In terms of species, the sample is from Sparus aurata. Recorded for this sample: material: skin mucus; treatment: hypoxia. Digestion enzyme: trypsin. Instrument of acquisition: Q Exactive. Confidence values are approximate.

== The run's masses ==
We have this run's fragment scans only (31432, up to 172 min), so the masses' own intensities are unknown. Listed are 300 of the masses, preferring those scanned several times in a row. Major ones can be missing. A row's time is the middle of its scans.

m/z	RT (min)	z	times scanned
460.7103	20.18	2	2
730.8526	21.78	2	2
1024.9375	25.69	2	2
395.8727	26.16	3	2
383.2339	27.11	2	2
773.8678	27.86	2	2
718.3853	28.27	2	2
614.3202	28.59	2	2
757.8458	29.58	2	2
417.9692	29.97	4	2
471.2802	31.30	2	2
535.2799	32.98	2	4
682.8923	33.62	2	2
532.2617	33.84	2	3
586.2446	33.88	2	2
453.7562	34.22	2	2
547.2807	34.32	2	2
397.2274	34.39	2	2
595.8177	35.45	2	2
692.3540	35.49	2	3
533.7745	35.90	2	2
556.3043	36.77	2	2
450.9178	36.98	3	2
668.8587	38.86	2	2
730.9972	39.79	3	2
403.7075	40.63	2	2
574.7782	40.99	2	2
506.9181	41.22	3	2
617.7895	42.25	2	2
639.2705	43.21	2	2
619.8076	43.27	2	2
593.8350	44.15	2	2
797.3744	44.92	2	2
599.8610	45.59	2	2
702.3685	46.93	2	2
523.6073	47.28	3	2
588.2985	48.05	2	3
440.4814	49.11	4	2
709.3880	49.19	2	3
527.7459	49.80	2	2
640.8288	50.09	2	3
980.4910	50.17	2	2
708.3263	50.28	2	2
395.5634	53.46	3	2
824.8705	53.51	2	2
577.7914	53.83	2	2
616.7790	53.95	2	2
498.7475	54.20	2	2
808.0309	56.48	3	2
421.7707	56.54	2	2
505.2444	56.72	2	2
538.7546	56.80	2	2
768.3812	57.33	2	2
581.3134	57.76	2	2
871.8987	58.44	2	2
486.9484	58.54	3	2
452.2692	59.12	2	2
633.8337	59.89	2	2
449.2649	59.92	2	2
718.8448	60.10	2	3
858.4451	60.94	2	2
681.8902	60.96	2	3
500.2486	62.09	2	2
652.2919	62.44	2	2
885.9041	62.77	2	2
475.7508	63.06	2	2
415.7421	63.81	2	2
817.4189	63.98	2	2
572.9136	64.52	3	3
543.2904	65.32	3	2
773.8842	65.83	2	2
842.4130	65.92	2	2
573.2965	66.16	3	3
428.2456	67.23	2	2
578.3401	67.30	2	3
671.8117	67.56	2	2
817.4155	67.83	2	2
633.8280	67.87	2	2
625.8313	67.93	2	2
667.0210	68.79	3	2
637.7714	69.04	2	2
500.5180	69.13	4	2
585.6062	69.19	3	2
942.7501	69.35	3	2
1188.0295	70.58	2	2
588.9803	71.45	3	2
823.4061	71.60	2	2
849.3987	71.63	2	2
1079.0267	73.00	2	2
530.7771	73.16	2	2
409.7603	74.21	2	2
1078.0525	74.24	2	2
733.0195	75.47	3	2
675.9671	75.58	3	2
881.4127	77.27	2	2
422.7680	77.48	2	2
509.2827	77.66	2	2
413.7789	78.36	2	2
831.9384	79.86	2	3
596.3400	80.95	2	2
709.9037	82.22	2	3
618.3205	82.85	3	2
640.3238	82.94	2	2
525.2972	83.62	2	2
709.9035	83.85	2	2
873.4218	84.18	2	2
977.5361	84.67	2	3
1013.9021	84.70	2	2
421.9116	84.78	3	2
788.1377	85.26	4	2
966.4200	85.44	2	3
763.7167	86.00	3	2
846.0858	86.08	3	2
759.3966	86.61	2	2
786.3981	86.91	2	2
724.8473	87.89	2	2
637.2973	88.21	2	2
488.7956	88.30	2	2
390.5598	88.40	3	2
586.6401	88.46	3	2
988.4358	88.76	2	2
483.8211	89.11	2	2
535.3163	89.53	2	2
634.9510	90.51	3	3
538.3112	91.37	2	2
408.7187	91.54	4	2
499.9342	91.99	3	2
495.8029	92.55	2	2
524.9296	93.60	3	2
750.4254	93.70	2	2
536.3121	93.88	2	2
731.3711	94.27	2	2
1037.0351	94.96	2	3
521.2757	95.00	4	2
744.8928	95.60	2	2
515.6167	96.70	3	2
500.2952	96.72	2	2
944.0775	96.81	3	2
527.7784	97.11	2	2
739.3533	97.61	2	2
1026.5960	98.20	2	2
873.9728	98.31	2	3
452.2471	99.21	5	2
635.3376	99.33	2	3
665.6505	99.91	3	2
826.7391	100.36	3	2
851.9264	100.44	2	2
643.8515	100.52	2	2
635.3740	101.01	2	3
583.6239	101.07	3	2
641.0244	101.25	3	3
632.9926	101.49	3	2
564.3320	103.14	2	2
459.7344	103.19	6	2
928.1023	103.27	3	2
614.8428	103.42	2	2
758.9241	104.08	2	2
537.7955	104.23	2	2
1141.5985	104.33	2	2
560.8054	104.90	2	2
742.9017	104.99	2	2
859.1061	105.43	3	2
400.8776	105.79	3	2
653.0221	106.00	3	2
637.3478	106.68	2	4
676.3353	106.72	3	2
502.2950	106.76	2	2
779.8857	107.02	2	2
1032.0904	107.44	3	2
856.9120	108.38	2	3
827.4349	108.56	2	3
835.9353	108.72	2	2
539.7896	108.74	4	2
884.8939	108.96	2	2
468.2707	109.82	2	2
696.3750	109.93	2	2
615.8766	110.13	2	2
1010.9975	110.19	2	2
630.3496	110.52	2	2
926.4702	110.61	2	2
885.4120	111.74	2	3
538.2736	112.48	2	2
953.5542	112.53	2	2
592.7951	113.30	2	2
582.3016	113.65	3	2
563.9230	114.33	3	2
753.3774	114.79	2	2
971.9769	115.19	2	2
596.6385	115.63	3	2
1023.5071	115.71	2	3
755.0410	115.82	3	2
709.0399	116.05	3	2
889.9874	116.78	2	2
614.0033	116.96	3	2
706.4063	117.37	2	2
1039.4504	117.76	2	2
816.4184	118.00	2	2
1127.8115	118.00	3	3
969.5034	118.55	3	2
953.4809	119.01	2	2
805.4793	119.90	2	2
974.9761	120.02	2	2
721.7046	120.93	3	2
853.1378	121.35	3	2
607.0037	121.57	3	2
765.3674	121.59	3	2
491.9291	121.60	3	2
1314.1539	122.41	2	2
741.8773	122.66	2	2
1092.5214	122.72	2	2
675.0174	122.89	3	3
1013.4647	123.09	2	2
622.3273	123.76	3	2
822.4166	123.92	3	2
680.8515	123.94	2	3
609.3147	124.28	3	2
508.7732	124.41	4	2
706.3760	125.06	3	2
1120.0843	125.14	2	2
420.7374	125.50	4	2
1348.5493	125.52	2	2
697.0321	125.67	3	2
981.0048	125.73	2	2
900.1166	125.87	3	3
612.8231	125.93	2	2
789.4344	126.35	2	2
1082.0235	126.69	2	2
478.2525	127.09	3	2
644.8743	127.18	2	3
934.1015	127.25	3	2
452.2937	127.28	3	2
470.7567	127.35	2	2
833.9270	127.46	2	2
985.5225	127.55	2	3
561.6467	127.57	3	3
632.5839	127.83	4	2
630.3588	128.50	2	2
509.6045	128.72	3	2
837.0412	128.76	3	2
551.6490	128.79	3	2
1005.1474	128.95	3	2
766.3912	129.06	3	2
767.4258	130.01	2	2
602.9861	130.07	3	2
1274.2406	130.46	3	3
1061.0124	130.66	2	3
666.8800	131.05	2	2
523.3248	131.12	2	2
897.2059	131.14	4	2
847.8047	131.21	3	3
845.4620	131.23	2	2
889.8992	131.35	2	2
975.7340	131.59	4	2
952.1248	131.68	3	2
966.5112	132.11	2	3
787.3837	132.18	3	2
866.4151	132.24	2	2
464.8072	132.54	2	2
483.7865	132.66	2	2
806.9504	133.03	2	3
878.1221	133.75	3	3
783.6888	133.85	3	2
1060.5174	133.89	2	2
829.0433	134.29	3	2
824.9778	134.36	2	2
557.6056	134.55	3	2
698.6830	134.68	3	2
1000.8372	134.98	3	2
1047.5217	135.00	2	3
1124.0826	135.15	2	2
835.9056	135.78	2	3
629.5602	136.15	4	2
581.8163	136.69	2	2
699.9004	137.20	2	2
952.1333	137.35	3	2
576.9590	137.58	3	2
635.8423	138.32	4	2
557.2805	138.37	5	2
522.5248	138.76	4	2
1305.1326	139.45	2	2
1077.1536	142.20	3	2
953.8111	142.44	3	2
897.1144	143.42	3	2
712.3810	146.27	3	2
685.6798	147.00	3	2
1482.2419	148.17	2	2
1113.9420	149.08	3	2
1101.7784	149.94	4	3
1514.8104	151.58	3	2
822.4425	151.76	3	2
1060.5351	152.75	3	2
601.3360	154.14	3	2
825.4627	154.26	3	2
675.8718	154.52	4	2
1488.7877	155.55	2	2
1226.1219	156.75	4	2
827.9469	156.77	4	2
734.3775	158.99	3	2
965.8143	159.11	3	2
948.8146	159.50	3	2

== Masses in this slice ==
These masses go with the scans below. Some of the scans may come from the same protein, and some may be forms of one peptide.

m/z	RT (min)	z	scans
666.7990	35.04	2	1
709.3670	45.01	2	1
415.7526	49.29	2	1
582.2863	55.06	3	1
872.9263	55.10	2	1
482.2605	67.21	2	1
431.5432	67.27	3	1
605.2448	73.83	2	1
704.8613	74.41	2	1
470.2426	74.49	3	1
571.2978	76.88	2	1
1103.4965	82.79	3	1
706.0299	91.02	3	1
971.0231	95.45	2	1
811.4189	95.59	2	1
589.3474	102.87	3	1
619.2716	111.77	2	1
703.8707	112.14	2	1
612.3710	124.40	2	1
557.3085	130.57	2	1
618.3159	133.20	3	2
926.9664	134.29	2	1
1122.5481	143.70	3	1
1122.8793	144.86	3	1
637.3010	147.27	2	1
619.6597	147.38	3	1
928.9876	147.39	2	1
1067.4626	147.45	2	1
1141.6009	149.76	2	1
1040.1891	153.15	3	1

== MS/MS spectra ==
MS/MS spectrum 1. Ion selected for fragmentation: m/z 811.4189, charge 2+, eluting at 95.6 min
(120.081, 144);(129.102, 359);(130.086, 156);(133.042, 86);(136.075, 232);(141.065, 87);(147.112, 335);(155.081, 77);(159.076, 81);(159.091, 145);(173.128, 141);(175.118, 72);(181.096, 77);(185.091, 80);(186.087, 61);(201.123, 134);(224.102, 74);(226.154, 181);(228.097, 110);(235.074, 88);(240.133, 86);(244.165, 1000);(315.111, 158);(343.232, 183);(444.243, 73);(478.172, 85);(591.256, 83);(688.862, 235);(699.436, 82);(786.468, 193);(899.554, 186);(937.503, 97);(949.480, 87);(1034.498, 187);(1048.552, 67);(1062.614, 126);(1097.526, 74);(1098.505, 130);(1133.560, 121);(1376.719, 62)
Annotated peaks:
147.112	y1 +K
244.165	y2 +P
343.232	y3 +V
699.436	y7
786.468	y8 +S
899.554	y9 +L
1062.614	y10 +Y
1376.719	y13 +PGC[Carbamidomethyl]
688.862	y13^2
159.076	b2 +GT
129.102	y1-H2O
130.086	y1-NH3
226.154	y2-H2O
141.065	b2-H2O
228.097	b3-H2O
155.081	PG internal
173.128	LS-CO internal
185.091	SP internal
201.123	LS internal
315.111	PGC[Carbamidomethyl] internal
478.172	PGC[Carbamidomethyl]Y internal
591.256	PGC[Carbamidomethyl]YL internal
133.042	immonium C(cam)
136.075	immonium Y
Shortlist:
1. GTSPGC[Carbamidomethyl]YLSGSLVVPK, probability 0.99
From: Tripeptidyl-peptidase 2 (TPP2, A0A671TKE1)

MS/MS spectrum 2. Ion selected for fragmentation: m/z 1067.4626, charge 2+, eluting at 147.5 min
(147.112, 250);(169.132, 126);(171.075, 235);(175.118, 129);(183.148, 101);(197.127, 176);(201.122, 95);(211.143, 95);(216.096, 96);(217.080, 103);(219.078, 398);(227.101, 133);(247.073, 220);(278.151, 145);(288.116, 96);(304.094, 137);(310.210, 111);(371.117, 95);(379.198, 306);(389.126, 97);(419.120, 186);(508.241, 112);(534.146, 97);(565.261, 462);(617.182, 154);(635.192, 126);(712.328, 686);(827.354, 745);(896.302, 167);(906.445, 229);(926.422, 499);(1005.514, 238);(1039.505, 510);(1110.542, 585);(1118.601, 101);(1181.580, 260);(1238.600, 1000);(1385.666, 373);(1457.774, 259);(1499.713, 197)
Annotated peaks:
147.112	y1 +K
278.151	y2 +M
379.198	y3 +T
508.241	y4 +E
565.261	y5 +G
712.328	y6 +F
827.354	y7 +D
926.422	y8 +V
1039.505	y9 +L
1110.542	y10 +A
1181.580	y11 +A
1238.600	y12 +G
1385.666	y13 +F
1499.713	y14 +N
247.073	b2 +DM
304.094	b3 +G
419.120	b4 +D
534.146	b5 +D
635.192	b6 +T
896.302	b8 +NF
617.182	b6-H2O
219.078	a2
216.096	TN internal
217.080	DT internal
288.116	GET internal
389.126	GDDT internal
Shortlist:
1. DMGDDTNFGAALVDFGETMK, probability 0.99
From: Endophilin-A (SH3GL1, A0A671WZX0)

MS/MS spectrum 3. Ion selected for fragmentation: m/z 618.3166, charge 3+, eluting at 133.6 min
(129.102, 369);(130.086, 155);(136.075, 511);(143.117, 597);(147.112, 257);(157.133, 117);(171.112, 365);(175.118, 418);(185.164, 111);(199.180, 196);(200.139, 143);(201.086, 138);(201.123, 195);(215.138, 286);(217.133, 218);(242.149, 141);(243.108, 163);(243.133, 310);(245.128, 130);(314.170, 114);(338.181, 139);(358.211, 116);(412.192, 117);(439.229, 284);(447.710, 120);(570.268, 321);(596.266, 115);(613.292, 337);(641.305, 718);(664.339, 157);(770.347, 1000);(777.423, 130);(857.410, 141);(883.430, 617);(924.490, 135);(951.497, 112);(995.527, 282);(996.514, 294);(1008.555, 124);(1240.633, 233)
Annotated peaks:
175.118	y1 +R
338.181	y2 +Y
439.229	y3 +T
570.268	y4 +M
641.305	y5 +A
770.347	y6 +E
883.430	y7 +I
996.514	y8 +L
1240.633	y10 +PF
171.112	b2 +AV
242.149	b3 +A
613.292	b6 +ENQ
857.410	b8 +PF
596.266	b6-NH3
143.117	a2
201.086	AE internal
215.138	IE-CO internal
217.133	PF-CO internal
243.108	NQ internal
243.133	IE internal
245.128	PF internal
314.170	IEA internal
358.211	PFL internal
136.075	immonium Y
Shortlist:
1. AVAENQPFLIEAMTYR, probability 0.99
From: 2-oxoisovalerate dehydrogenase subunit alpha (BCKDHA, A0A671XLX9)

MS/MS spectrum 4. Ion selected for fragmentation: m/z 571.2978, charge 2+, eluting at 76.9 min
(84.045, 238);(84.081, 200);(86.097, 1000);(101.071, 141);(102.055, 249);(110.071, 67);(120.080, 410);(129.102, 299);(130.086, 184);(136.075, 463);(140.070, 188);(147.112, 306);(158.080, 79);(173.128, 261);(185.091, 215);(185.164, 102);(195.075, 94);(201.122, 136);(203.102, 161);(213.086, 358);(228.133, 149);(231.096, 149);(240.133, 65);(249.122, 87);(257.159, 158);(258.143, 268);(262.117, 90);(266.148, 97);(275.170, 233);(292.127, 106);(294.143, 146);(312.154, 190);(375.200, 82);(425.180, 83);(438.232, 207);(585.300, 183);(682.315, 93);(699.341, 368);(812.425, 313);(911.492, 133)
Annotated peaks:
147.112	y1 +K
275.170	y2 +Q
438.232	y3 +Y
585.300	y4 +F
699.341	y5 +N
812.425	y6 +L
911.492	y7 +V
231.096	b2 +ET
129.102	y1-H2O
130.086	y1-NH3
257.159	y2-H2O
258.143	y2-NH3
682.315	y5-NH3
213.086	b2-H2O
312.154	b3-H2O
102.055	a1
203.102	a2
173.128	TV-CO internal
201.122	TV internal
228.133	LN internal
262.117	NF internal
292.127	YQ internal
375.200	LNF internal
425.180	NFY internal
84.045	immonium E-H2O
84.081	immonium K-NH3
86.097	immonium L/I
101.071	immonium Q
120.080	immonium F
136.075	immonium Y
Shortlist:
1. ETVLNFYQK, probability 0.99
From: 2-oxoisovalerate dehydrogenase subunit alpha (BCKDHA, A0A671XLX9)

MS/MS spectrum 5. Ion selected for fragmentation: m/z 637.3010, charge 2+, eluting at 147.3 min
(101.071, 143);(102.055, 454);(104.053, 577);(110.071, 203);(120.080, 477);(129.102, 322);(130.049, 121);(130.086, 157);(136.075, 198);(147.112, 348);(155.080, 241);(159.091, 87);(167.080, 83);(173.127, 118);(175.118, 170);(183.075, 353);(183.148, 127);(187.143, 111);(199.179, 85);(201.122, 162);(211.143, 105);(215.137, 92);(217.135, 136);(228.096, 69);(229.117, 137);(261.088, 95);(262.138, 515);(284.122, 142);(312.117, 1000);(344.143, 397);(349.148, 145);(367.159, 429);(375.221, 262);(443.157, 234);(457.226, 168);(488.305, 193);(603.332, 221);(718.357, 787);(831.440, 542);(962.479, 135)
Annotated peaks:
147.112	y1 +K
262.138	y2 +D
375.221	y3 +L
488.305	y4 +L
603.332	y5 +D
718.357	y6 +D
831.440	y7 +L
962.479	y8 +M
183.075	b2 +[Gln->pyro-Glu]-QA
312.117	b3 +E
443.157	b4 +M
129.102	y1-H2O
130.086	y1-NH3
155.080	a2
284.122	a3
201.122	LD-CO internal
229.117	LD internal
261.088	EM internal
344.143	LDD internal
457.226	LDDL internal
101.071	immonium Q
102.055	immonium E
104.053	immonium M
Shortlist:
1. [Gln->pyro-Glu]-QAEMLDDLLDK, probability 0.99
From: Adenylate kinase 2, mitochondrial (AK2, A0A671XBJ9)

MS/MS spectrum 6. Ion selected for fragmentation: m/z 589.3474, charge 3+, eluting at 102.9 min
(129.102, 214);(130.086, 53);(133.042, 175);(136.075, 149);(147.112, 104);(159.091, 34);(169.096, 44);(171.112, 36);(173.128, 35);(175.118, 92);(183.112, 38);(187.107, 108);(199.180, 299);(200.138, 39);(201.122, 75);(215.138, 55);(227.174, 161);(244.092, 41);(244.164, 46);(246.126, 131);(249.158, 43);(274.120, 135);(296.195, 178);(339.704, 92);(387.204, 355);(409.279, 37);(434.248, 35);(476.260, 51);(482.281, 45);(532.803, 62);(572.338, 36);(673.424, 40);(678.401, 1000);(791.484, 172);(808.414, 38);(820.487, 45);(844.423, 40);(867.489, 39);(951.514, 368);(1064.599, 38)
Annotated peaks: no assignments
Shortlist: unidentified

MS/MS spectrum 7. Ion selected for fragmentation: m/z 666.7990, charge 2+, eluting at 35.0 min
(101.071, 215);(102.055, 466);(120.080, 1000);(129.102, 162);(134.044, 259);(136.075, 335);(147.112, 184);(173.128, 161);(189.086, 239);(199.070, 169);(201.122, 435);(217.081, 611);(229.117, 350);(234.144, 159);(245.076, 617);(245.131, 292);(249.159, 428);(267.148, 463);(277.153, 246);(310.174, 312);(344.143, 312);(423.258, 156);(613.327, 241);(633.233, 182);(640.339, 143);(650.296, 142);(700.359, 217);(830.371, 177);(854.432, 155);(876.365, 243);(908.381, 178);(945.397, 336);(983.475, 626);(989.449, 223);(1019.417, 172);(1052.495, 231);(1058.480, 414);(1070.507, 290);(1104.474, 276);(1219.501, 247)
Annotated peaks:
134.044	y1 +D
633.233	y6
876.365	y8 +RS
989.449	y9 +I
1104.474	y10 +D
1219.501	y11 +D
229.117	b2 +ID
344.143	b3 +D
613.327	b5 +IR
700.359	b6 +S
854.432	b8 +PG
983.475	b9 +E
1070.507	b10 +S
245.076	y2-H2O
1052.495	b10-H2O
201.122	a2
189.086	ES-CO internal
199.070	ES-H2O internal
217.081	ES internal
102.055	immonium E
Shortlist:
1. IDDIRSPGESED, probability 0.99
From: T-complex protein 1 subunit epsilon (CCT5, A0A671XH78)

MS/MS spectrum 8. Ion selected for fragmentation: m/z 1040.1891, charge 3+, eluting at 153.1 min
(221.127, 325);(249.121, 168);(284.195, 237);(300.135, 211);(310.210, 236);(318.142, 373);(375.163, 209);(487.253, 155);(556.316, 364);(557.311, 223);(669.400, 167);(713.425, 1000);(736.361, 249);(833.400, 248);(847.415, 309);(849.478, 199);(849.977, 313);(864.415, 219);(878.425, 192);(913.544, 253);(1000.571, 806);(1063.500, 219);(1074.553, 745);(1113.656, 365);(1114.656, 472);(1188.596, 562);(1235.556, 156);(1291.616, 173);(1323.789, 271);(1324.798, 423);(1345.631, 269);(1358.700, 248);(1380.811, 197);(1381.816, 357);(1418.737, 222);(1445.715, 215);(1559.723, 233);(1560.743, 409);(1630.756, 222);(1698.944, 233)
Annotated peaks:
736.361	y6
864.415	y7 +Q
1074.553	y9 +PI
1188.596	y10 +N
1445.715	y13 +SGL
1560.743	y14 +N[Deamidated]
833.400	b8
1358.700	b13
487.253	y4-NH3
300.135	PMA internal
310.210	VIP internal
Shortlist:
1. SFADALEVIPMALAEN[Deamidated]SGLNPIQTMTEVR, probability 0.65
2. SFADALEVIPMALAENSGLNPIQTMTEVR selected as M+1, probability 0.20
From: T-complex protein 1 subunit epsilon (CCT5, A0A671XH78)

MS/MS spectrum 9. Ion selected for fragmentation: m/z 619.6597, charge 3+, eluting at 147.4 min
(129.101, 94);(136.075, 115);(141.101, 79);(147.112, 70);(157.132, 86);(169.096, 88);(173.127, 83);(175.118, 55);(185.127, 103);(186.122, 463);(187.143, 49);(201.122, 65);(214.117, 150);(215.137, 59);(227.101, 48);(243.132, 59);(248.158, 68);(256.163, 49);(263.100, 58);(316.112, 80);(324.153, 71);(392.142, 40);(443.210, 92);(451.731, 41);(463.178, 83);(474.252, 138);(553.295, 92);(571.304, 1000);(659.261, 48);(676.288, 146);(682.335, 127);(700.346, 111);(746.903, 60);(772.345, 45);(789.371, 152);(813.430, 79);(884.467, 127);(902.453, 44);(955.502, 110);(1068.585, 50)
Annotated peaks:
147.112	y1 +K
248.158	y2 +T
474.252	y4 +PE
571.304	y5 +P
700.346	y6 +E
813.430	y7 +L
884.467	y8 +A
955.502	y9 +A
1068.585	y10 +L
214.117	b2 +NV
676.288	b6
789.371	b7 +I
902.453	b8 +L
129.101	y1-H2O
553.295	y5-H2O
682.335	y6-H2O
659.261	b6-NH3
772.345	b7-NH3
186.122	a2
157.132	AI-CO internal
185.127	AI internal
215.137	LE-CO internal
227.101	EP internal
243.132	LE internal
256.163	LAA internal
263.100	FD internal
316.112	DEA internal
324.153	EPP internal
392.142	FDE internal
463.178	FDEA internal
Shortlist:
1. NVFDEAILAALEPPETK, probability 0.99
From: Cell division control protein 42 homolog (cdc42l, A0A671YAL5)

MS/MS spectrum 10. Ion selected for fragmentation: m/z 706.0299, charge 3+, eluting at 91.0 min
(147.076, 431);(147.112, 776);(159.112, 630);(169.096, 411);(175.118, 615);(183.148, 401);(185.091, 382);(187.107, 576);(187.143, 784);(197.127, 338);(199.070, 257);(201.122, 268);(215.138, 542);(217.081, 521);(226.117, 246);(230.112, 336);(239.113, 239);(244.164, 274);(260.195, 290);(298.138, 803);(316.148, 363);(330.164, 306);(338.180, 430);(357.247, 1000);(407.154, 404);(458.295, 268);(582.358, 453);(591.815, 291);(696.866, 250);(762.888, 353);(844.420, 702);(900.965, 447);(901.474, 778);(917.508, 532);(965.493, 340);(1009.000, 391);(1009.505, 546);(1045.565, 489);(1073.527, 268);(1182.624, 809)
Annotated peaks:
147.112	y1 +K
260.195	y2 +I
357.247	y3 +P
458.295	y4 +T
917.508	y8
1045.565	y9 +Q
1182.624	y10 +H
591.815	y10^2
762.888	y13^2 +DQV
844.420	y14^2 +Y
900.965	y15^2 +I
965.493	y16^2 +E
1009.000	y17^2 +S
187.107	b2 +VS
316.148	b3 +E
696.866	y12-NH3^2
169.096	b2-H2O
298.138	b3-H2O
159.112	a2
199.070	SE-H2O internal
217.081	SE internal
230.112	QT internal
330.164	SEI internal
407.154	YDQ internal
901.474	y15^2 isotope
1009.505	y17^2 isotope
Shortlist:
1. VSEIYDQVHQSMIQTPIK, probability 0.99
From: Rhophilin, Rho GTPase binding protein 2 (RHPN2, A0A671TLT5)

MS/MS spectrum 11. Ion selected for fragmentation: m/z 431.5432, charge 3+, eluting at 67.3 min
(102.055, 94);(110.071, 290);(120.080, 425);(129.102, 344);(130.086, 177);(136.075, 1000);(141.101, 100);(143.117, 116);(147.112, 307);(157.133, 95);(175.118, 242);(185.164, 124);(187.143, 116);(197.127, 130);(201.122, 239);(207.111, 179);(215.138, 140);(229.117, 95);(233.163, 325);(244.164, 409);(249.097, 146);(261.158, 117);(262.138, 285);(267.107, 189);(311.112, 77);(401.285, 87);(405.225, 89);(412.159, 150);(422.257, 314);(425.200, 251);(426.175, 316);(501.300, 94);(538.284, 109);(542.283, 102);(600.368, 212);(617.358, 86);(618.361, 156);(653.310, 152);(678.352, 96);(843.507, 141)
Annotated peaks:
147.112	y1 +K
262.138	y2 +D
425.200	y3 +Y
538.284	y4 +L
653.310	y5 +D
267.107	b2 +EH
129.102	y1-H2O
130.086	y1-NH3
249.097	b2-H2O
412.159	b3-H2O
102.055	a1
110.071	immonium H
136.075	immonium Y
Shortlist:
1. EHYPLDLYDK, probability 0.99
From: 2-oxoisovalerate dehydrogenase subunit alpha (BCKDHA, A0A671XLX9)

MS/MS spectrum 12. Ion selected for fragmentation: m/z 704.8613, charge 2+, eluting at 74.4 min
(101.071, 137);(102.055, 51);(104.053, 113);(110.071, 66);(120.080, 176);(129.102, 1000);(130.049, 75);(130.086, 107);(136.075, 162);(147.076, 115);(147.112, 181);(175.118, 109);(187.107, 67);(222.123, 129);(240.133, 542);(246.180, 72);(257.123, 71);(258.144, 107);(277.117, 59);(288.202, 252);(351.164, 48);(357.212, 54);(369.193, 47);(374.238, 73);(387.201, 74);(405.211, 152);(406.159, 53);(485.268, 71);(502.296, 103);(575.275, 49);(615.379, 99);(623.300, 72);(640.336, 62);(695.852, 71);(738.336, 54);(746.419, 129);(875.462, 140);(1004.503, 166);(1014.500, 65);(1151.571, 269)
Annotated peaks:
147.112	y1 +K
246.180	y2 +V
374.238	y3 +Q
502.296	y4 +Q
615.379	y5 +I
746.419	y6 +M
875.462	y7 +E
1004.503	y8 +E
1151.571	y9 +F
640.336	y10^2 +K
258.144	b2 +EK
405.211	b3 +F
129.102	y1-H2O
130.086	y1-NH3
357.212	y3-NH3
485.268	y4-NH3
240.133	b2-H2O
387.201	b3-H2O
102.055	a1
695.852	prec-H2O^2
257.123	QQ internal
277.117	FE internal
406.159	FEE internal
101.071	immonium Q
104.053	immonium M
120.080	immonium F
Shortlist:
1. EKFEEMIQQVK, probability 0.99
From: T-complex protein 1 subunit epsilon (CCT5, A0A671XH78)

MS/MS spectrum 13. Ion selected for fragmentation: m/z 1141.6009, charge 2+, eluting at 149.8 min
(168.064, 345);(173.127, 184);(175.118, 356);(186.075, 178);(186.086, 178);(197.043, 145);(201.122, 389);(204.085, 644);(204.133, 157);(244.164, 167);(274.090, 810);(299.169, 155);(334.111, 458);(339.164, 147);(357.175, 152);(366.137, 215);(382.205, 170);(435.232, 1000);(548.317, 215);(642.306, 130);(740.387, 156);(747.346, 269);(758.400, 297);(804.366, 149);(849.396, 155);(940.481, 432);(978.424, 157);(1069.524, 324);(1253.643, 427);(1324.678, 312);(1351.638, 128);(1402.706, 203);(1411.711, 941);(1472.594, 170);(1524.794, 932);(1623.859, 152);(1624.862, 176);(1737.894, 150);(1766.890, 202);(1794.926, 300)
Annotated peaks:
175.118	y1 +R
435.232	y3 +PY
548.317	y4 +I
940.481	y8
1069.524	y9 +E
1253.643	y11 +LA
1324.678	y12 +A
1411.711	y13 +S
1524.794	y14 +I
1623.859	y15 +V
1737.894	y16 +N
1794.926	y17 +G
201.122	b2 +SL
758.400	b8
357.175	b4-H2O
642.306	b7-NH3
740.387	b8-H2O
173.127	a2
1624.862	y15 isotope
Shortlist:
1. SLSSLGNVISALAEGTAYIPYR, probability 0.99
From: Kinesin-like protein (KIF5B, A0A671WMP3)

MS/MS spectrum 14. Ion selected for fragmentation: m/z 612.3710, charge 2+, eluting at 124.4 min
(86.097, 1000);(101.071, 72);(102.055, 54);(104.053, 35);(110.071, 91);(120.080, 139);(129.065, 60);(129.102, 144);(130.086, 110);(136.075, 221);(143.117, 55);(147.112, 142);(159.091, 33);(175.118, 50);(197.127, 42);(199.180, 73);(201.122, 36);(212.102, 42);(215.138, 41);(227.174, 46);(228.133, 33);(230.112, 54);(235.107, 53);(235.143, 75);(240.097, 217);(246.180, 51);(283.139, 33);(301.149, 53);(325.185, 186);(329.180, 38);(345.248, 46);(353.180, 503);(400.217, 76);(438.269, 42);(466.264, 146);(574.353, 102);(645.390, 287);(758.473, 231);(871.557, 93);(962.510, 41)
Annotated peaks:
147.112	y1 +K
246.180	y2 +V
345.248	y3 +V
574.353	y5 +TQ
645.390	y6 +A
758.473	y7 +L
871.557	y8 +L
240.097	b2 +[Gln->pyro-Glu]-QQ
353.180	b3 +I
466.264	b4 +L
129.102	y1-H2O
130.086	y1-NH3
212.102	a2
325.185	a3
438.269	a4
199.180	IL-CO internal
227.174	IL internal
228.133	QV internal
230.112	TQ internal
283.139	ATQ-H2O internal
301.149	ATQ internal
329.180	TQV internal
400.217	ATQV internal
86.097	immonium L/I
101.071	immonium Q
Shortlist:
1. [Gln->pyro-Glu]-QQILLATQVVK, probability 0.99
From: T-complex protein 1 subunit epsilon (CCT5, A0A671XH78)

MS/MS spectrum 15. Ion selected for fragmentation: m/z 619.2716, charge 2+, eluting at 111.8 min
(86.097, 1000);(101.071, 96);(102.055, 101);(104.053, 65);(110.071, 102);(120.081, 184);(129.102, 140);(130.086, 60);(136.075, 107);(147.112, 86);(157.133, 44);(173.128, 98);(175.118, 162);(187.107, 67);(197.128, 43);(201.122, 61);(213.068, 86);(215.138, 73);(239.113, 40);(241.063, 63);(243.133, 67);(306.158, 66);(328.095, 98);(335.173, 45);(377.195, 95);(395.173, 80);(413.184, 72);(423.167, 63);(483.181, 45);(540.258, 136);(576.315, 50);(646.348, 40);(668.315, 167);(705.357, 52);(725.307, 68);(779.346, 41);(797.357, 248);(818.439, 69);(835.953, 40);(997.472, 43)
Annotated peaks:
175.118	y1 +R
306.158	y2 +M
377.195	y3 +A
540.258	y4 +Y
668.315	y5 +Q
797.357	y6 +E
997.472	y8 +SL
241.063	b2 +C[Pyro-carbamidomethyl]P
328.095	b3 +S
779.346	y6-H2O
423.167	b4-H2O
213.068	a2
173.128	SL-CO internal
201.122	SL internal
215.138	LE-CO internal
243.133	LE internal
86.097	immonium L/I
101.071	immonium Q
102.055	immonium E
104.053	immonium M
136.075	immonium Y
Shortlist:
1. C[Pyro-carbamidomethyl]PSLEQYAMR, probability 0.75
From: T-complex protein 1 subunit epsilon (CCT5, A0A671XH78), if the peptide is right

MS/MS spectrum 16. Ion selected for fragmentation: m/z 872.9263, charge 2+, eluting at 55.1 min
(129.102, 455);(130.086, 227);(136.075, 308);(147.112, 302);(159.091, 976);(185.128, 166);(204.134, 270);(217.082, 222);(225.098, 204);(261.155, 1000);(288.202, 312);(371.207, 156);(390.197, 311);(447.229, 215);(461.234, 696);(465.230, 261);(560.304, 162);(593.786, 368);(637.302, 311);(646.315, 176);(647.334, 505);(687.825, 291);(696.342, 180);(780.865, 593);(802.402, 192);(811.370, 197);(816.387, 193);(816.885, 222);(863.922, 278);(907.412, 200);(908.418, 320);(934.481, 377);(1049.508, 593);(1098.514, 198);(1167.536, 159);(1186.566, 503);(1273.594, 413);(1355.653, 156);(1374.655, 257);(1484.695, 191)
Annotated peaks:
147.112	y1 +K
204.134	y2 +G
261.155	y3 +G
390.197	y4 +E
461.234	y5 +A
560.304	y6 +V
647.334	y7 +S
934.481	y10 +STV
1049.508	y11 +D
1186.566	y12 +H
593.786	y12^2
1273.594	y13 +S
637.302	y13^2
1374.655	y14 +T
687.825	y14^2
780.865	y15^2 +W
816.387	y16^2 +A
185.128	b2 +LA
371.207	b3 +W
696.342	b6 +TSH
811.370	b7 +D
1098.514	b10 +STV
1355.653	b13 +SVA
1484.695	b14 +E
129.102	y1-H2O
130.086	y1-NH3
1167.536	b11-H2O
863.922	prec-H2O^2
225.098	SH internal
159.091	immonium W
816.885	y16^2 isotope
Shortlist:
1. LAWTSHDSTVSVAEGGK, probability 0.99
From: Actin-related protein 2/3 complex subunit (ARPC1B, A0A671U5M1)

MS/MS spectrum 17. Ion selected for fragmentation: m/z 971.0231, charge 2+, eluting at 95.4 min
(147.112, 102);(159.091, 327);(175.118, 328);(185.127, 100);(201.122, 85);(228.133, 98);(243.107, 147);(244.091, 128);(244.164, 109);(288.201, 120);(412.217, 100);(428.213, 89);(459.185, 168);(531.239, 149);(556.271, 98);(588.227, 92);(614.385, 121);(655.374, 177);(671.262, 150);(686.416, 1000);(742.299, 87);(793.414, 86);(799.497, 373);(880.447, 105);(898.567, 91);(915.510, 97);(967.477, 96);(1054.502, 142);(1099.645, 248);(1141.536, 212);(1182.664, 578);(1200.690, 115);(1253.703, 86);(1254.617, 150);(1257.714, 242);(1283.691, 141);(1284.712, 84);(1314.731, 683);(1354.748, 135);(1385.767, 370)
Annotated peaks:
175.118	y1 +R
288.201	y2 +L
686.416	y6
799.497	y7 +L
898.567	y8 +V
1099.645	y10 +SN
1200.690	y11 +T
1257.714	y12 +G
1314.731	y13 +G
1385.767	y14 +A
185.127	b2 +IA
428.213	b4 +EN
556.271	b5 +Q
243.107	NQ internal
244.091	EN internal
Shortlist:
1. IAENQAGGTSNVLPSTLLR, probability 0.99
From: Proline and serine rich 2 (A0A671Y7R1)

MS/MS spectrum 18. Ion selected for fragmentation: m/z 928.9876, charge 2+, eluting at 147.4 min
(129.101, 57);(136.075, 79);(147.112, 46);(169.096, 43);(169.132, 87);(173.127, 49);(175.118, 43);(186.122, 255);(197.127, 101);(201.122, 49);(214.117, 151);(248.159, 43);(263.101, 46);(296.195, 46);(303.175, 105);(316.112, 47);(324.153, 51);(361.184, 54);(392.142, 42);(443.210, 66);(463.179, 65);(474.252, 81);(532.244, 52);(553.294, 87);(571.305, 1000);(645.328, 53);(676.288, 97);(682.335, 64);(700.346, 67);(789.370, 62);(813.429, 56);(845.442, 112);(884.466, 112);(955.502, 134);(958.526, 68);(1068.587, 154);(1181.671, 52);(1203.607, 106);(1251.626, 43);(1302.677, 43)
Same neutral mass as scan 9, in a different charge state and at about the same time. Shared peaks include scan 9's y2, y4, y5, y6, y7, y8, y9 and y10.
Annotated peaks:
147.112	y1 +K
248.159	y2 +T
474.252	y4 +PE
571.305	y5 +P
700.346	y6 +E
813.429	y7 +L
884.466	y8 +A
955.502	y9 +A
1068.587	y10 +L
1181.671	y11 +I
214.117	b2 +NV
361.184	b3 +F
676.288	b6 +DEA
789.370	b7 +I
129.101	y1-H2O
553.294	y5-H2O
682.335	y6-H2O
186.122	a2
263.101	FD internal
316.112	DEA internal
324.153	EPP internal
392.142	FDE internal
463.179	FDEA internal
Shortlist:
1. NVFDEAILAALEPPETK, probability 0.99
From: Cell division control protein 42 homolog (cdc42l, A0A671YAL5)

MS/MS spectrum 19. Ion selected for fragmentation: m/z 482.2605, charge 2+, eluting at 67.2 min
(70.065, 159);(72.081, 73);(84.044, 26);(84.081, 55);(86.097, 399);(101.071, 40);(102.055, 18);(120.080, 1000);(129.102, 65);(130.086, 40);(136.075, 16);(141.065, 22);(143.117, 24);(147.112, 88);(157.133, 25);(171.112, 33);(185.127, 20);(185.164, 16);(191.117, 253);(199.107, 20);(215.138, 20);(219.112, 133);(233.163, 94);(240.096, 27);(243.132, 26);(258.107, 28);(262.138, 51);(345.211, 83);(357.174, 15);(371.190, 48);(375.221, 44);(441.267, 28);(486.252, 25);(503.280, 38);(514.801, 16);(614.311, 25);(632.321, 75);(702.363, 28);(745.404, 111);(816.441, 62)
Annotated peaks:
147.112	y1 +K
262.138	y2 +D
375.221	y3 +L
503.280	y4 +Q
632.321	y5 +E
745.404	y6 +I
816.441	y7 +A
219.112	b2 +FA
129.102	y1-H2O
130.086	y1-NH3
486.252	y4-NH3
614.311	y5-H2O
191.117	a2
157.133	AI-CO internal
185.127	AI internal
215.138	IE-CO internal
240.096	EQ-H2O internal
243.132	IE internal
258.107	EQ internal
357.174	QLD internal
371.190	IEQ internal
84.044	immonium E-H2O
84.081	immonium K-NH3
86.097	immonium L/I
101.071	immonium Q
102.055	immonium E
120.080	immonium F
Shortlist:
1. FAIEQLDK, probability 0.99
From: T-complex protein 1 subunit epsilon (CCT5, A0A671XH78)

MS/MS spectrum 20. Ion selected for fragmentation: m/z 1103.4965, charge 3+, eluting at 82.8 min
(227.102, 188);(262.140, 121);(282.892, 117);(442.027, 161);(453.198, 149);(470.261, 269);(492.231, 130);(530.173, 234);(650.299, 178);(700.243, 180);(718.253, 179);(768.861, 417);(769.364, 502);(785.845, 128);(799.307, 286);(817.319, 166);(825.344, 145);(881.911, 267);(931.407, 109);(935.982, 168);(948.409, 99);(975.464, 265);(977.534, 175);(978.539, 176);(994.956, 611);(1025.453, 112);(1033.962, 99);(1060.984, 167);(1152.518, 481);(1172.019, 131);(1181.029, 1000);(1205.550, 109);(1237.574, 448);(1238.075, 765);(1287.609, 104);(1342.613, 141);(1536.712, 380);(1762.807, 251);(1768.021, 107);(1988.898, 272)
Annotated peaks:
262.140	y2 +DK
492.231	y4 +TE
650.299	y6 +SA
975.464	y9 +PVE
1205.550	y11 +TE
1342.613	y12 +H
1536.712	y14 +PP
768.861	y14^2
1762.807	y16 +PE
881.911	y16^2
1988.898	y18 +PE
994.956	y18^2
1152.518	y21^2 +PSM
1181.029	y22^2 +G
1237.574	y23^2 +I
948.409	b9
1172.019	y22-H2O^2
530.173	b5-H2O
718.253	b7-H2O
817.319	b8-H2O
227.102	PE internal
453.198	PEPE internal
769.364	y14^2 isotope
1238.075	y23^2 isotope
Shortlist:
1. ESEDSSTVIGPSMPEPEPPHTEPVESATEDK, probability 0.90
From: RNA-binding protein 42 (rbm42, A0A671U2E9)

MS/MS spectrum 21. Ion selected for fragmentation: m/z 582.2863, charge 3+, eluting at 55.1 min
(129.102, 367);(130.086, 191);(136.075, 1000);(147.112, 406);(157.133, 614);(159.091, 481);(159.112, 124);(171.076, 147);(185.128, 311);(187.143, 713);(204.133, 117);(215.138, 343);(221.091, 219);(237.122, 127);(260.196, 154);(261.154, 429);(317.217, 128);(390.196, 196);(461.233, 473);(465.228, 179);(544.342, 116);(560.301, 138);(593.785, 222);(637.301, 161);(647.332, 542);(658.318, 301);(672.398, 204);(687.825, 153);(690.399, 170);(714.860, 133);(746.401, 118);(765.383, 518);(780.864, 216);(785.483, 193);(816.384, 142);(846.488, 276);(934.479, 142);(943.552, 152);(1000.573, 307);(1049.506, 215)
Same neutral mass as scan 16, in a different charge state and at about the same time. The peaks in common include scan 16's y7, y10, y11, y12^2, y13^2, y14^2, y15^2 and y16^2.
Annotated peaks:
147.112	y1 +K
204.133	y2 +G
261.154	y3 +G
390.196	y4 +E
461.233	y5 +A
560.301	y6 +V
647.332	y7 +S
746.401	y8 +V
934.479	y10 +ST
1049.506	y11 +D
593.785	y12^2 +H
637.301	y13^2 +S
687.825	y14^2 +T
780.864	y15^2 +W
816.384	y16^2 +A
185.128	b2 +LA
129.102	y1-H2O
130.086	y1-NH3
157.133	a2
159.091	immonium W
Shortlist:
1. LAWTSHDSTVSVAEGGK, probability 0.99
From: Actin-related protein 2/3 complex subunit (ARPC1B, A0A671U5M1)

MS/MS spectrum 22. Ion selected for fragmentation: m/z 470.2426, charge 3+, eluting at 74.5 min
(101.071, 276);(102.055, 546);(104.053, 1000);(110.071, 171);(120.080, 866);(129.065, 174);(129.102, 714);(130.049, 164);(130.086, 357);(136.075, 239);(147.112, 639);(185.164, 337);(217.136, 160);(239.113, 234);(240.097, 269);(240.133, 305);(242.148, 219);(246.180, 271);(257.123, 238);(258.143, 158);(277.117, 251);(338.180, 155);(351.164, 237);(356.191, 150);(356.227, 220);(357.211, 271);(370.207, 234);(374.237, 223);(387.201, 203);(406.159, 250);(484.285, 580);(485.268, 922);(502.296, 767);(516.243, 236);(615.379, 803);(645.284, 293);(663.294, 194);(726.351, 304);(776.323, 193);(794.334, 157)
Same neutral mass as scan 12, at another charge and at about the same time. Recurring here: that scan's b2, y1, y2, y3, y4 and y5.
Annotated peaks:
147.112	y1 +K
246.180	y2 +V
374.237	y3 +Q
502.296	y4 +Q
615.379	y5 +I
258.143	b2 +EK
663.294	b5 +FEE
794.334	b6 +M
129.102	y1-H2O
130.086	y1-NH3
356.227	y3-H2O
357.211	y3-NH3
484.285	y4-H2O
485.268	y4-NH3
240.133	b2-H2O
387.201	b3-H2O
516.243	b4-H2O
645.284	b5-H2O
776.323	b6-H2O
102.055	a1
242.148	IQ internal
257.123	QQ internal
277.117	FE internal
356.191	QQV internal
370.207	IQQ internal
406.159	FEE internal
101.071	immonium Q
104.053	immonium M
120.080	immonium F
Shortlist:
1. EKFEEMIQQVK, probability 0.99
From: T-complex protein 1 subunit epsilon (CCT5, A0A671XH78)

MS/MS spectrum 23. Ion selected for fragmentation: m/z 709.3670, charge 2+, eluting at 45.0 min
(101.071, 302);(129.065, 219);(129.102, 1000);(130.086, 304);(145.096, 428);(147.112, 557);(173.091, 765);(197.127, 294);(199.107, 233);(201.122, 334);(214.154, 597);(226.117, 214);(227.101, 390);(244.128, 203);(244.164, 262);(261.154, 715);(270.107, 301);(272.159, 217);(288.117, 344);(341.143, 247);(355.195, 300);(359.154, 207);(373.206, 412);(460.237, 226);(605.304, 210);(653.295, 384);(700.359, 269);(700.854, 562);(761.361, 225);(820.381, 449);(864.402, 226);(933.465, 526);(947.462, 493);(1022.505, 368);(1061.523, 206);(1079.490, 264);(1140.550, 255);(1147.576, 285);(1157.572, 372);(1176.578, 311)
Annotated peaks:
147.112	y1 +K
261.154	y2 +N
1176.578	y10
1157.572	b10
129.102	y1-H2O
130.086	y1-NH3
244.128	y2-NH3
359.154	y3-NH3
1140.550	b10-NH3
101.071	a1
214.154	a2
700.359	prec-H2O^2
700.854	prec-NH3^2
Shortlist:
1. QISSLRDELDNK, probability 0.90
From: Kinesin-like protein (KIF5B, A0A671WMP3)

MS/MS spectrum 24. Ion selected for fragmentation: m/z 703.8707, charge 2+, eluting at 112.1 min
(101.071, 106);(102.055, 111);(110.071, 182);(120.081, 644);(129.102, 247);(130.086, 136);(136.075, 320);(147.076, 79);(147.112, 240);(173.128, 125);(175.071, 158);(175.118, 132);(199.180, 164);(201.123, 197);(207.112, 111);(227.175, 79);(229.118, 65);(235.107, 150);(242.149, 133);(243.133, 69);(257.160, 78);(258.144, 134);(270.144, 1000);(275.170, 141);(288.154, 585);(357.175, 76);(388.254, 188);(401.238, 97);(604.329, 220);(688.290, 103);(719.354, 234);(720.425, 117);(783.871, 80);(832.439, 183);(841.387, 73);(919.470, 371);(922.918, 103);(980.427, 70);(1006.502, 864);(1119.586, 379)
Annotated peaks:
147.112	y1 +K
275.170	y2 +Q
388.254	y3 +L
604.329	y5 +SE
719.354	y6 +D
832.439	y7 +L
919.470	y8 +S
1006.502	y9 +S
1119.586	y10 +L
175.071	b2 +SS
288.154	b3 +I
401.238	b4 +L
129.102	y1-H2O
130.086	y1-NH3
257.160	y2-H2O
258.144	y2-NH3
270.144	b3-H2O
147.076	a2
173.128	SI-CO internal
199.180	IL-CO internal
201.123	SI internal
227.175	IL internal
229.118	LD internal
242.149	LQ internal
243.133	EL internal
101.071	immonium Q
102.055	immonium E
Shortlist:
1. SSILSSLDSELQK, probability 0.99
From: Kinesin-like protein (KIF5B, A0A671WMP3)

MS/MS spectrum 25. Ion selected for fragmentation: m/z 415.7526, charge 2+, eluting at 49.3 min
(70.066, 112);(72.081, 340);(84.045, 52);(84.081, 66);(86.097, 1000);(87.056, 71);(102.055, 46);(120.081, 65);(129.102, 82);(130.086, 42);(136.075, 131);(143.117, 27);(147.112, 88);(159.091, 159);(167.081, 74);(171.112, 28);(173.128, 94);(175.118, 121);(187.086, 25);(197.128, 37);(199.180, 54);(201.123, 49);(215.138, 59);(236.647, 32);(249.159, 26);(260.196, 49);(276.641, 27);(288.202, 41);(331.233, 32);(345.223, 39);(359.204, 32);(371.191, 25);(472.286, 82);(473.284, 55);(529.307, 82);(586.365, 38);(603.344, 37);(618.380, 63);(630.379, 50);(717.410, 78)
Annotated peaks:
147.112	y1 +K
260.196	y2 +L
331.233	y3 +A
630.379	y6 +GIE
717.410	y7 +S
201.123	b2 +LS
129.102	y1-H2O
130.086	y1-NH3
173.128	a2
143.117	GI-CO internal
171.112	GI internal
371.191	GIEA internal
84.045	immonium E-H2O
84.081	immonium K-NH3
86.097	immonium L/I
102.055	immonium E
Shortlist:
1. LSGIEALK, probability 0.99
From: T-complex protein 1 subunit epsilon (CCT5, A0A671XH78)

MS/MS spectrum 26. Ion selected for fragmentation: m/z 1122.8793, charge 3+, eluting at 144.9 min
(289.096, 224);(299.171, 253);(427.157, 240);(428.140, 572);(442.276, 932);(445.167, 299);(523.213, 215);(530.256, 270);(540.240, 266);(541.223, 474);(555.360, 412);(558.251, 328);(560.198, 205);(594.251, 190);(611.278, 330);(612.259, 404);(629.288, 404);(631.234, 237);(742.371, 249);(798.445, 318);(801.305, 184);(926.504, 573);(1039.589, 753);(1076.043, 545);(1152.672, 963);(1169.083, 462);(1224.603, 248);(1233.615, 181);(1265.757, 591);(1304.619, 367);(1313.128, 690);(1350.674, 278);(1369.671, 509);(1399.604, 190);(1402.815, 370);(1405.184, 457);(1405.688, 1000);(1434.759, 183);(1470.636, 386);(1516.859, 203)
Annotated peaks:
442.276	y4
555.360	y5 +L
798.445	y7 +NE
926.504	y8 +Q
1039.589	y9 +L
1152.672	y10 +L
1265.757	y11 +L
1402.815	y12 +H
1516.859	y13 +N
1076.043	y19^2
1169.083	y20^2 +W
1313.128	y22^2 +C[Carbamidomethyl]Q
1369.671	y23^2 +I
1405.184	y24^2 +A
445.167	b5
558.251	b6 +L
629.288	b7 +A
742.371	b8 +I
1224.603	y21-NH3^2
1304.619	y22-NH3^2
427.157	b5-H2O
428.140	b5-NH3
540.240	b6-H2O
541.223	b6-NH3
611.278	b7-H2O
612.259	b7-NH3
530.256	a6
289.096	C[Carbamidomethyl]Q internal
299.171	ANL internal
1405.688	y24^2 isotope
Shortlist:
1. SN[Deamidated]GANLAIC[Carbamidomethyl]QWGFDDEANHLLLQNELPAVR, probability 0.95
From: T-complex protein 1 subunit epsilon (CCT5, A0A671XH78)

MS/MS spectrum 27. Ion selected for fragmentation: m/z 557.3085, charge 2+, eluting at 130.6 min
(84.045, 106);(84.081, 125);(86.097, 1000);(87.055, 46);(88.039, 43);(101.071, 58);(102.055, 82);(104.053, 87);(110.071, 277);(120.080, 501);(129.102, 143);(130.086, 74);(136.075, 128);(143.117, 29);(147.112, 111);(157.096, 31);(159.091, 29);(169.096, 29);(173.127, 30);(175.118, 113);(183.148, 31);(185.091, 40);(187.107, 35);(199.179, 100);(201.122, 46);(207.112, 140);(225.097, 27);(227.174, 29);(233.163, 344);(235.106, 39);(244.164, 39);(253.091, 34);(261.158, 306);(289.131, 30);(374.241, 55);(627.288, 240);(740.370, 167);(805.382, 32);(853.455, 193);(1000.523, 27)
Annotated peaks:
175.118	y1 +R
627.288	y5
740.370	y6 +I
853.455	y7 +L
1000.523	y8 +F
261.158	b2 +LF
374.241	b3 +L
289.131	y2-NH3
233.163	a2
199.179	LI-CO internal
227.174	LI internal
86.097	immonium L/I
104.053	immonium M
120.080	immonium F
136.075	immonium Y
Shortlist:
1. LFLIGTYMR, probability 0.99
From: ADP-ribosylation factor-like 9 (arl9, A0A671UW07)

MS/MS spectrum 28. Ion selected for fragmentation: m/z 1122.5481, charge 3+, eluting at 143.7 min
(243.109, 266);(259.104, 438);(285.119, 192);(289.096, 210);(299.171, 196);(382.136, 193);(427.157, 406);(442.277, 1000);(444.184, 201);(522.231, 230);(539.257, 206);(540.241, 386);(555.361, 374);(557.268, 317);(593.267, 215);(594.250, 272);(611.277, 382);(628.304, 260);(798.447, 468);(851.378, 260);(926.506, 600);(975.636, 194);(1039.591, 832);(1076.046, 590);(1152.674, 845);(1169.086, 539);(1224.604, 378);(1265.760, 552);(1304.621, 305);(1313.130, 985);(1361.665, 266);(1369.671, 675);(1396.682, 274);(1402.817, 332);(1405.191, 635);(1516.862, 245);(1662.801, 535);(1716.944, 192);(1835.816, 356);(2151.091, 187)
Relative to scan 26, this peptide measures about 0.99 Da lighter. The peaks in common include that scan's y11, y12, y13, y19^2, y20^2, y22^2, y23^2 and y24^2. Moved by the same mass: that scan's b5 to 444.184, b6 to 557.268, b7 to 628.304.
Annotated peaks:
442.277	y4
555.361	y5 +L
798.447	y7 +NE
926.506	y8 +Q
1039.591	y9 +L
1152.674	y10 +L
1265.760	y11 +L
1402.817	y12 +H
1516.862	y13 +N
1716.944	y15 +EA
2151.091	y19
1076.046	y19^2
1169.086	y20^2 +W
1313.130	y22^2 +C[Carbamidomethyl]Q
1369.671	y23^2 +I
1405.191	y24^2 +A
259.104	b3 +SNG
444.184	b5 +AN
557.268	b6 +L
628.304	b7 +A
1224.604	y21-NH3^2
1304.621	y22-NH3^2
1396.682	y24-NH3^2
427.157	b5-NH3
539.257	b6-H2O
540.241	b6-NH3
611.277	b7-NH3
243.109	QN internal
289.096	C[Carbamidomethyl]Q internal
299.171	ANL internal
Shortlist:
1. SNGANLAIC[Carbamidomethyl]QWGFDDEANHLLLQNELPAVR, probability 0.99
From: T-complex protein 1 subunit epsilon (CCT5, A0A671XH78)

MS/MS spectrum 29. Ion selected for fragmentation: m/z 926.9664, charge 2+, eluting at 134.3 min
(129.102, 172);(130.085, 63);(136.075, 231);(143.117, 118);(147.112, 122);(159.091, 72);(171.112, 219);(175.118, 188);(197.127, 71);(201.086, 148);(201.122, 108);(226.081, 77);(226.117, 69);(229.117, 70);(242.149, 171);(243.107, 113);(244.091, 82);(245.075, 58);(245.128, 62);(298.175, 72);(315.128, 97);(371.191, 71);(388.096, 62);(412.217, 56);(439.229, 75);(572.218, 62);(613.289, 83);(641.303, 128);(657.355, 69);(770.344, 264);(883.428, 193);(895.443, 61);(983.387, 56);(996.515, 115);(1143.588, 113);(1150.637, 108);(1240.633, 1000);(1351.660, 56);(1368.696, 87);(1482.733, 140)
Same neutral mass as scan 3, in a different charge state. Recurring here: scan 3's b6, y1, y3, y5, y6, y7, y8 and y10.
Annotated peaks:
175.118	y1 +R
439.229	y3 +TY
641.303	y5 +AM
770.344	y6 +E
883.428	y7 +I
996.515	y8 +L
1143.588	y9 +F
1240.633	y10 +P
1368.696	y11 +Q
1482.733	y12 +N
171.112	b2 +AV
242.149	b3 +A
371.191	b4 +E
613.289	b6 +NQ
1351.660	y11-NH3
143.117	a2
201.086	AE internal
226.081	EN-H2O internal
226.117	QP internal
243.107	NQ internal
244.091	EN internal
245.128	PF internal
315.128	AEN internal
136.075	immonium Y
Shortlist:
1. AVAENQPFLIEAMTYR, probability 0.99
From: 2-oxoisovalerate dehydrogenase subunit alpha (BCKDHA, A0A671XLX9)

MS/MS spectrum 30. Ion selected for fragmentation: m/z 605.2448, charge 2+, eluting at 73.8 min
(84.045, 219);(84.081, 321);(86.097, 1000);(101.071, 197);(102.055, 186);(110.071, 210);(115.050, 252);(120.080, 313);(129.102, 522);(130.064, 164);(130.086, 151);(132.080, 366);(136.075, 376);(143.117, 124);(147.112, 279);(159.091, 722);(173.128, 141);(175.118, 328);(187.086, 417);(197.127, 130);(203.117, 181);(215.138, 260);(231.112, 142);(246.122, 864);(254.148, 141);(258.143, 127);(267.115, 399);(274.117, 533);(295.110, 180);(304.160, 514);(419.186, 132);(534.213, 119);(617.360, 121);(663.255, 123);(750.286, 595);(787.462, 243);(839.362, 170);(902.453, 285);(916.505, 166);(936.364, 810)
Annotated peaks:
175.118	y1 +R
304.160	y2 +E
419.186	y3 +D
534.213	y4 +D
663.255	y5 +E
750.286	y6 +S
936.364	y7 +W
274.117	b2 +SW
246.122	a2
84.045	immonium E-H2O
102.055	immonium E
159.091	immonium W
Shortlist:
1. SWWSEDDER, probability 0.99
From: 2-oxoisovalerate dehydrogenase subunit alpha (BCKDHA, A0A671XLX9)

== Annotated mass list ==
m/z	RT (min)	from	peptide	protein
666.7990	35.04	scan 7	IDDIRSPGESED	CCT5
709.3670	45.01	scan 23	QISSLRDELDNK	KIF5B
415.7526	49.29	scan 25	LSGIEALK	CCT5
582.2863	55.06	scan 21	LAWTSHDSTVSVAEGGK	ARPC1B
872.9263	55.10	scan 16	LAWTSHDSTVSVAEGGK	ARPC1B
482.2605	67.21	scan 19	FAIEQLDK	CCT5
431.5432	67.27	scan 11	EHYPLDLYDK	BCKDHA
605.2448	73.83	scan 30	SWWSEDDER	BCKDHA
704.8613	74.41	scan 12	EKFEEMIQQVK	CCT5
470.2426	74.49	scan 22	EKFEEMIQQVK	CCT5
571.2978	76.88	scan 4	ETVLNFYQK	BCKDHA
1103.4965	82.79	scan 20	ESEDSSTVIGPSMPEPEPPHTEPVESATEDK	rbm42
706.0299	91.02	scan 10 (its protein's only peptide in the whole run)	VSEIYDQVHQSMIQTPIK	RHPN2 (rests on one peptide)
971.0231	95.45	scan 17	IAENQAGGTSNVLPSTLLR	Proline and serine rich 2 (A0A671Y7R1)
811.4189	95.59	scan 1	GTSPGC[Carbamidomethyl]YLSGSLVVPK	TPP2
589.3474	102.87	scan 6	unassigned	-
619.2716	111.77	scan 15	C[Pyro-carbamidomethyl]PSLEQYAMR (uncertain)	CCT5, if the peptide is right
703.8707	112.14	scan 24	SSILSSLDSELQK	KIF5B
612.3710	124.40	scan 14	[Gln->pyro-Glu]-QQILLATQVVK	CCT5
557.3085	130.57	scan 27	LFLIGTYMR	arl9
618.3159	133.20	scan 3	AVAENQPFLIEAMTYR	BCKDHA
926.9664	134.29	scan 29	AVAENQPFLIEAMTYR	BCKDHA
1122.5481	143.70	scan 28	SNGANLAIC[Carbamidomethyl]QWGFDDEANHLLLQNELPAVR	CCT5
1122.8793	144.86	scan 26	SN[Deamidated]GANLAIC[Carbamidomethyl]QWGFDDEANHLLLQNELPAVR	CCT5
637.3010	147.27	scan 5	[Gln->pyro-Glu]-QAEMLDDLLDK	AK2
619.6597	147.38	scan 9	NVFDEAILAALEPPETK	cdc42l
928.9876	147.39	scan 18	NVFDEAILAALEPPETK	cdc42l
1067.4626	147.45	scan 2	DMGDDTNFGAALVDFGETMK	SH3GL1
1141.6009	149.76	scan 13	SLSSLGNVISALAEGTAYIPYR	KIF5B
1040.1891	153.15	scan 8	SFADALEVIPMALAEN[Deamidated]SGLNPIQTMTEVR (uncertain)	CCT5

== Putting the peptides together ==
- Scans 3, 4, 11, 29 and 30: 4 peptides of 2-oxoisovalerate dehydrogenase subunit alpha (BCKDHA, A0A671XLX9). These scans cover residues 101-109, 318-333, 373-381 and 437-446 of its 446 residues.
- Scans 7, 8, 12, 14, 19, 22, 25, 26 and 28: 7 peptides of T-complex protein 1 subunit epsilon (CCT5, A0A671XH78). These scans cover residues 28-35, 143-150, 283-323, 450-478, 515-525 and 530-541 of its 541 residues. Scan 15 may belong here too.
- Scans 13, 23 and 24: 3 peptides of Kinesin-like protein (KIF5B, A0A671WMP3). These scans cover residues 257-278, 525-537 and 713-724 of its 963 residues.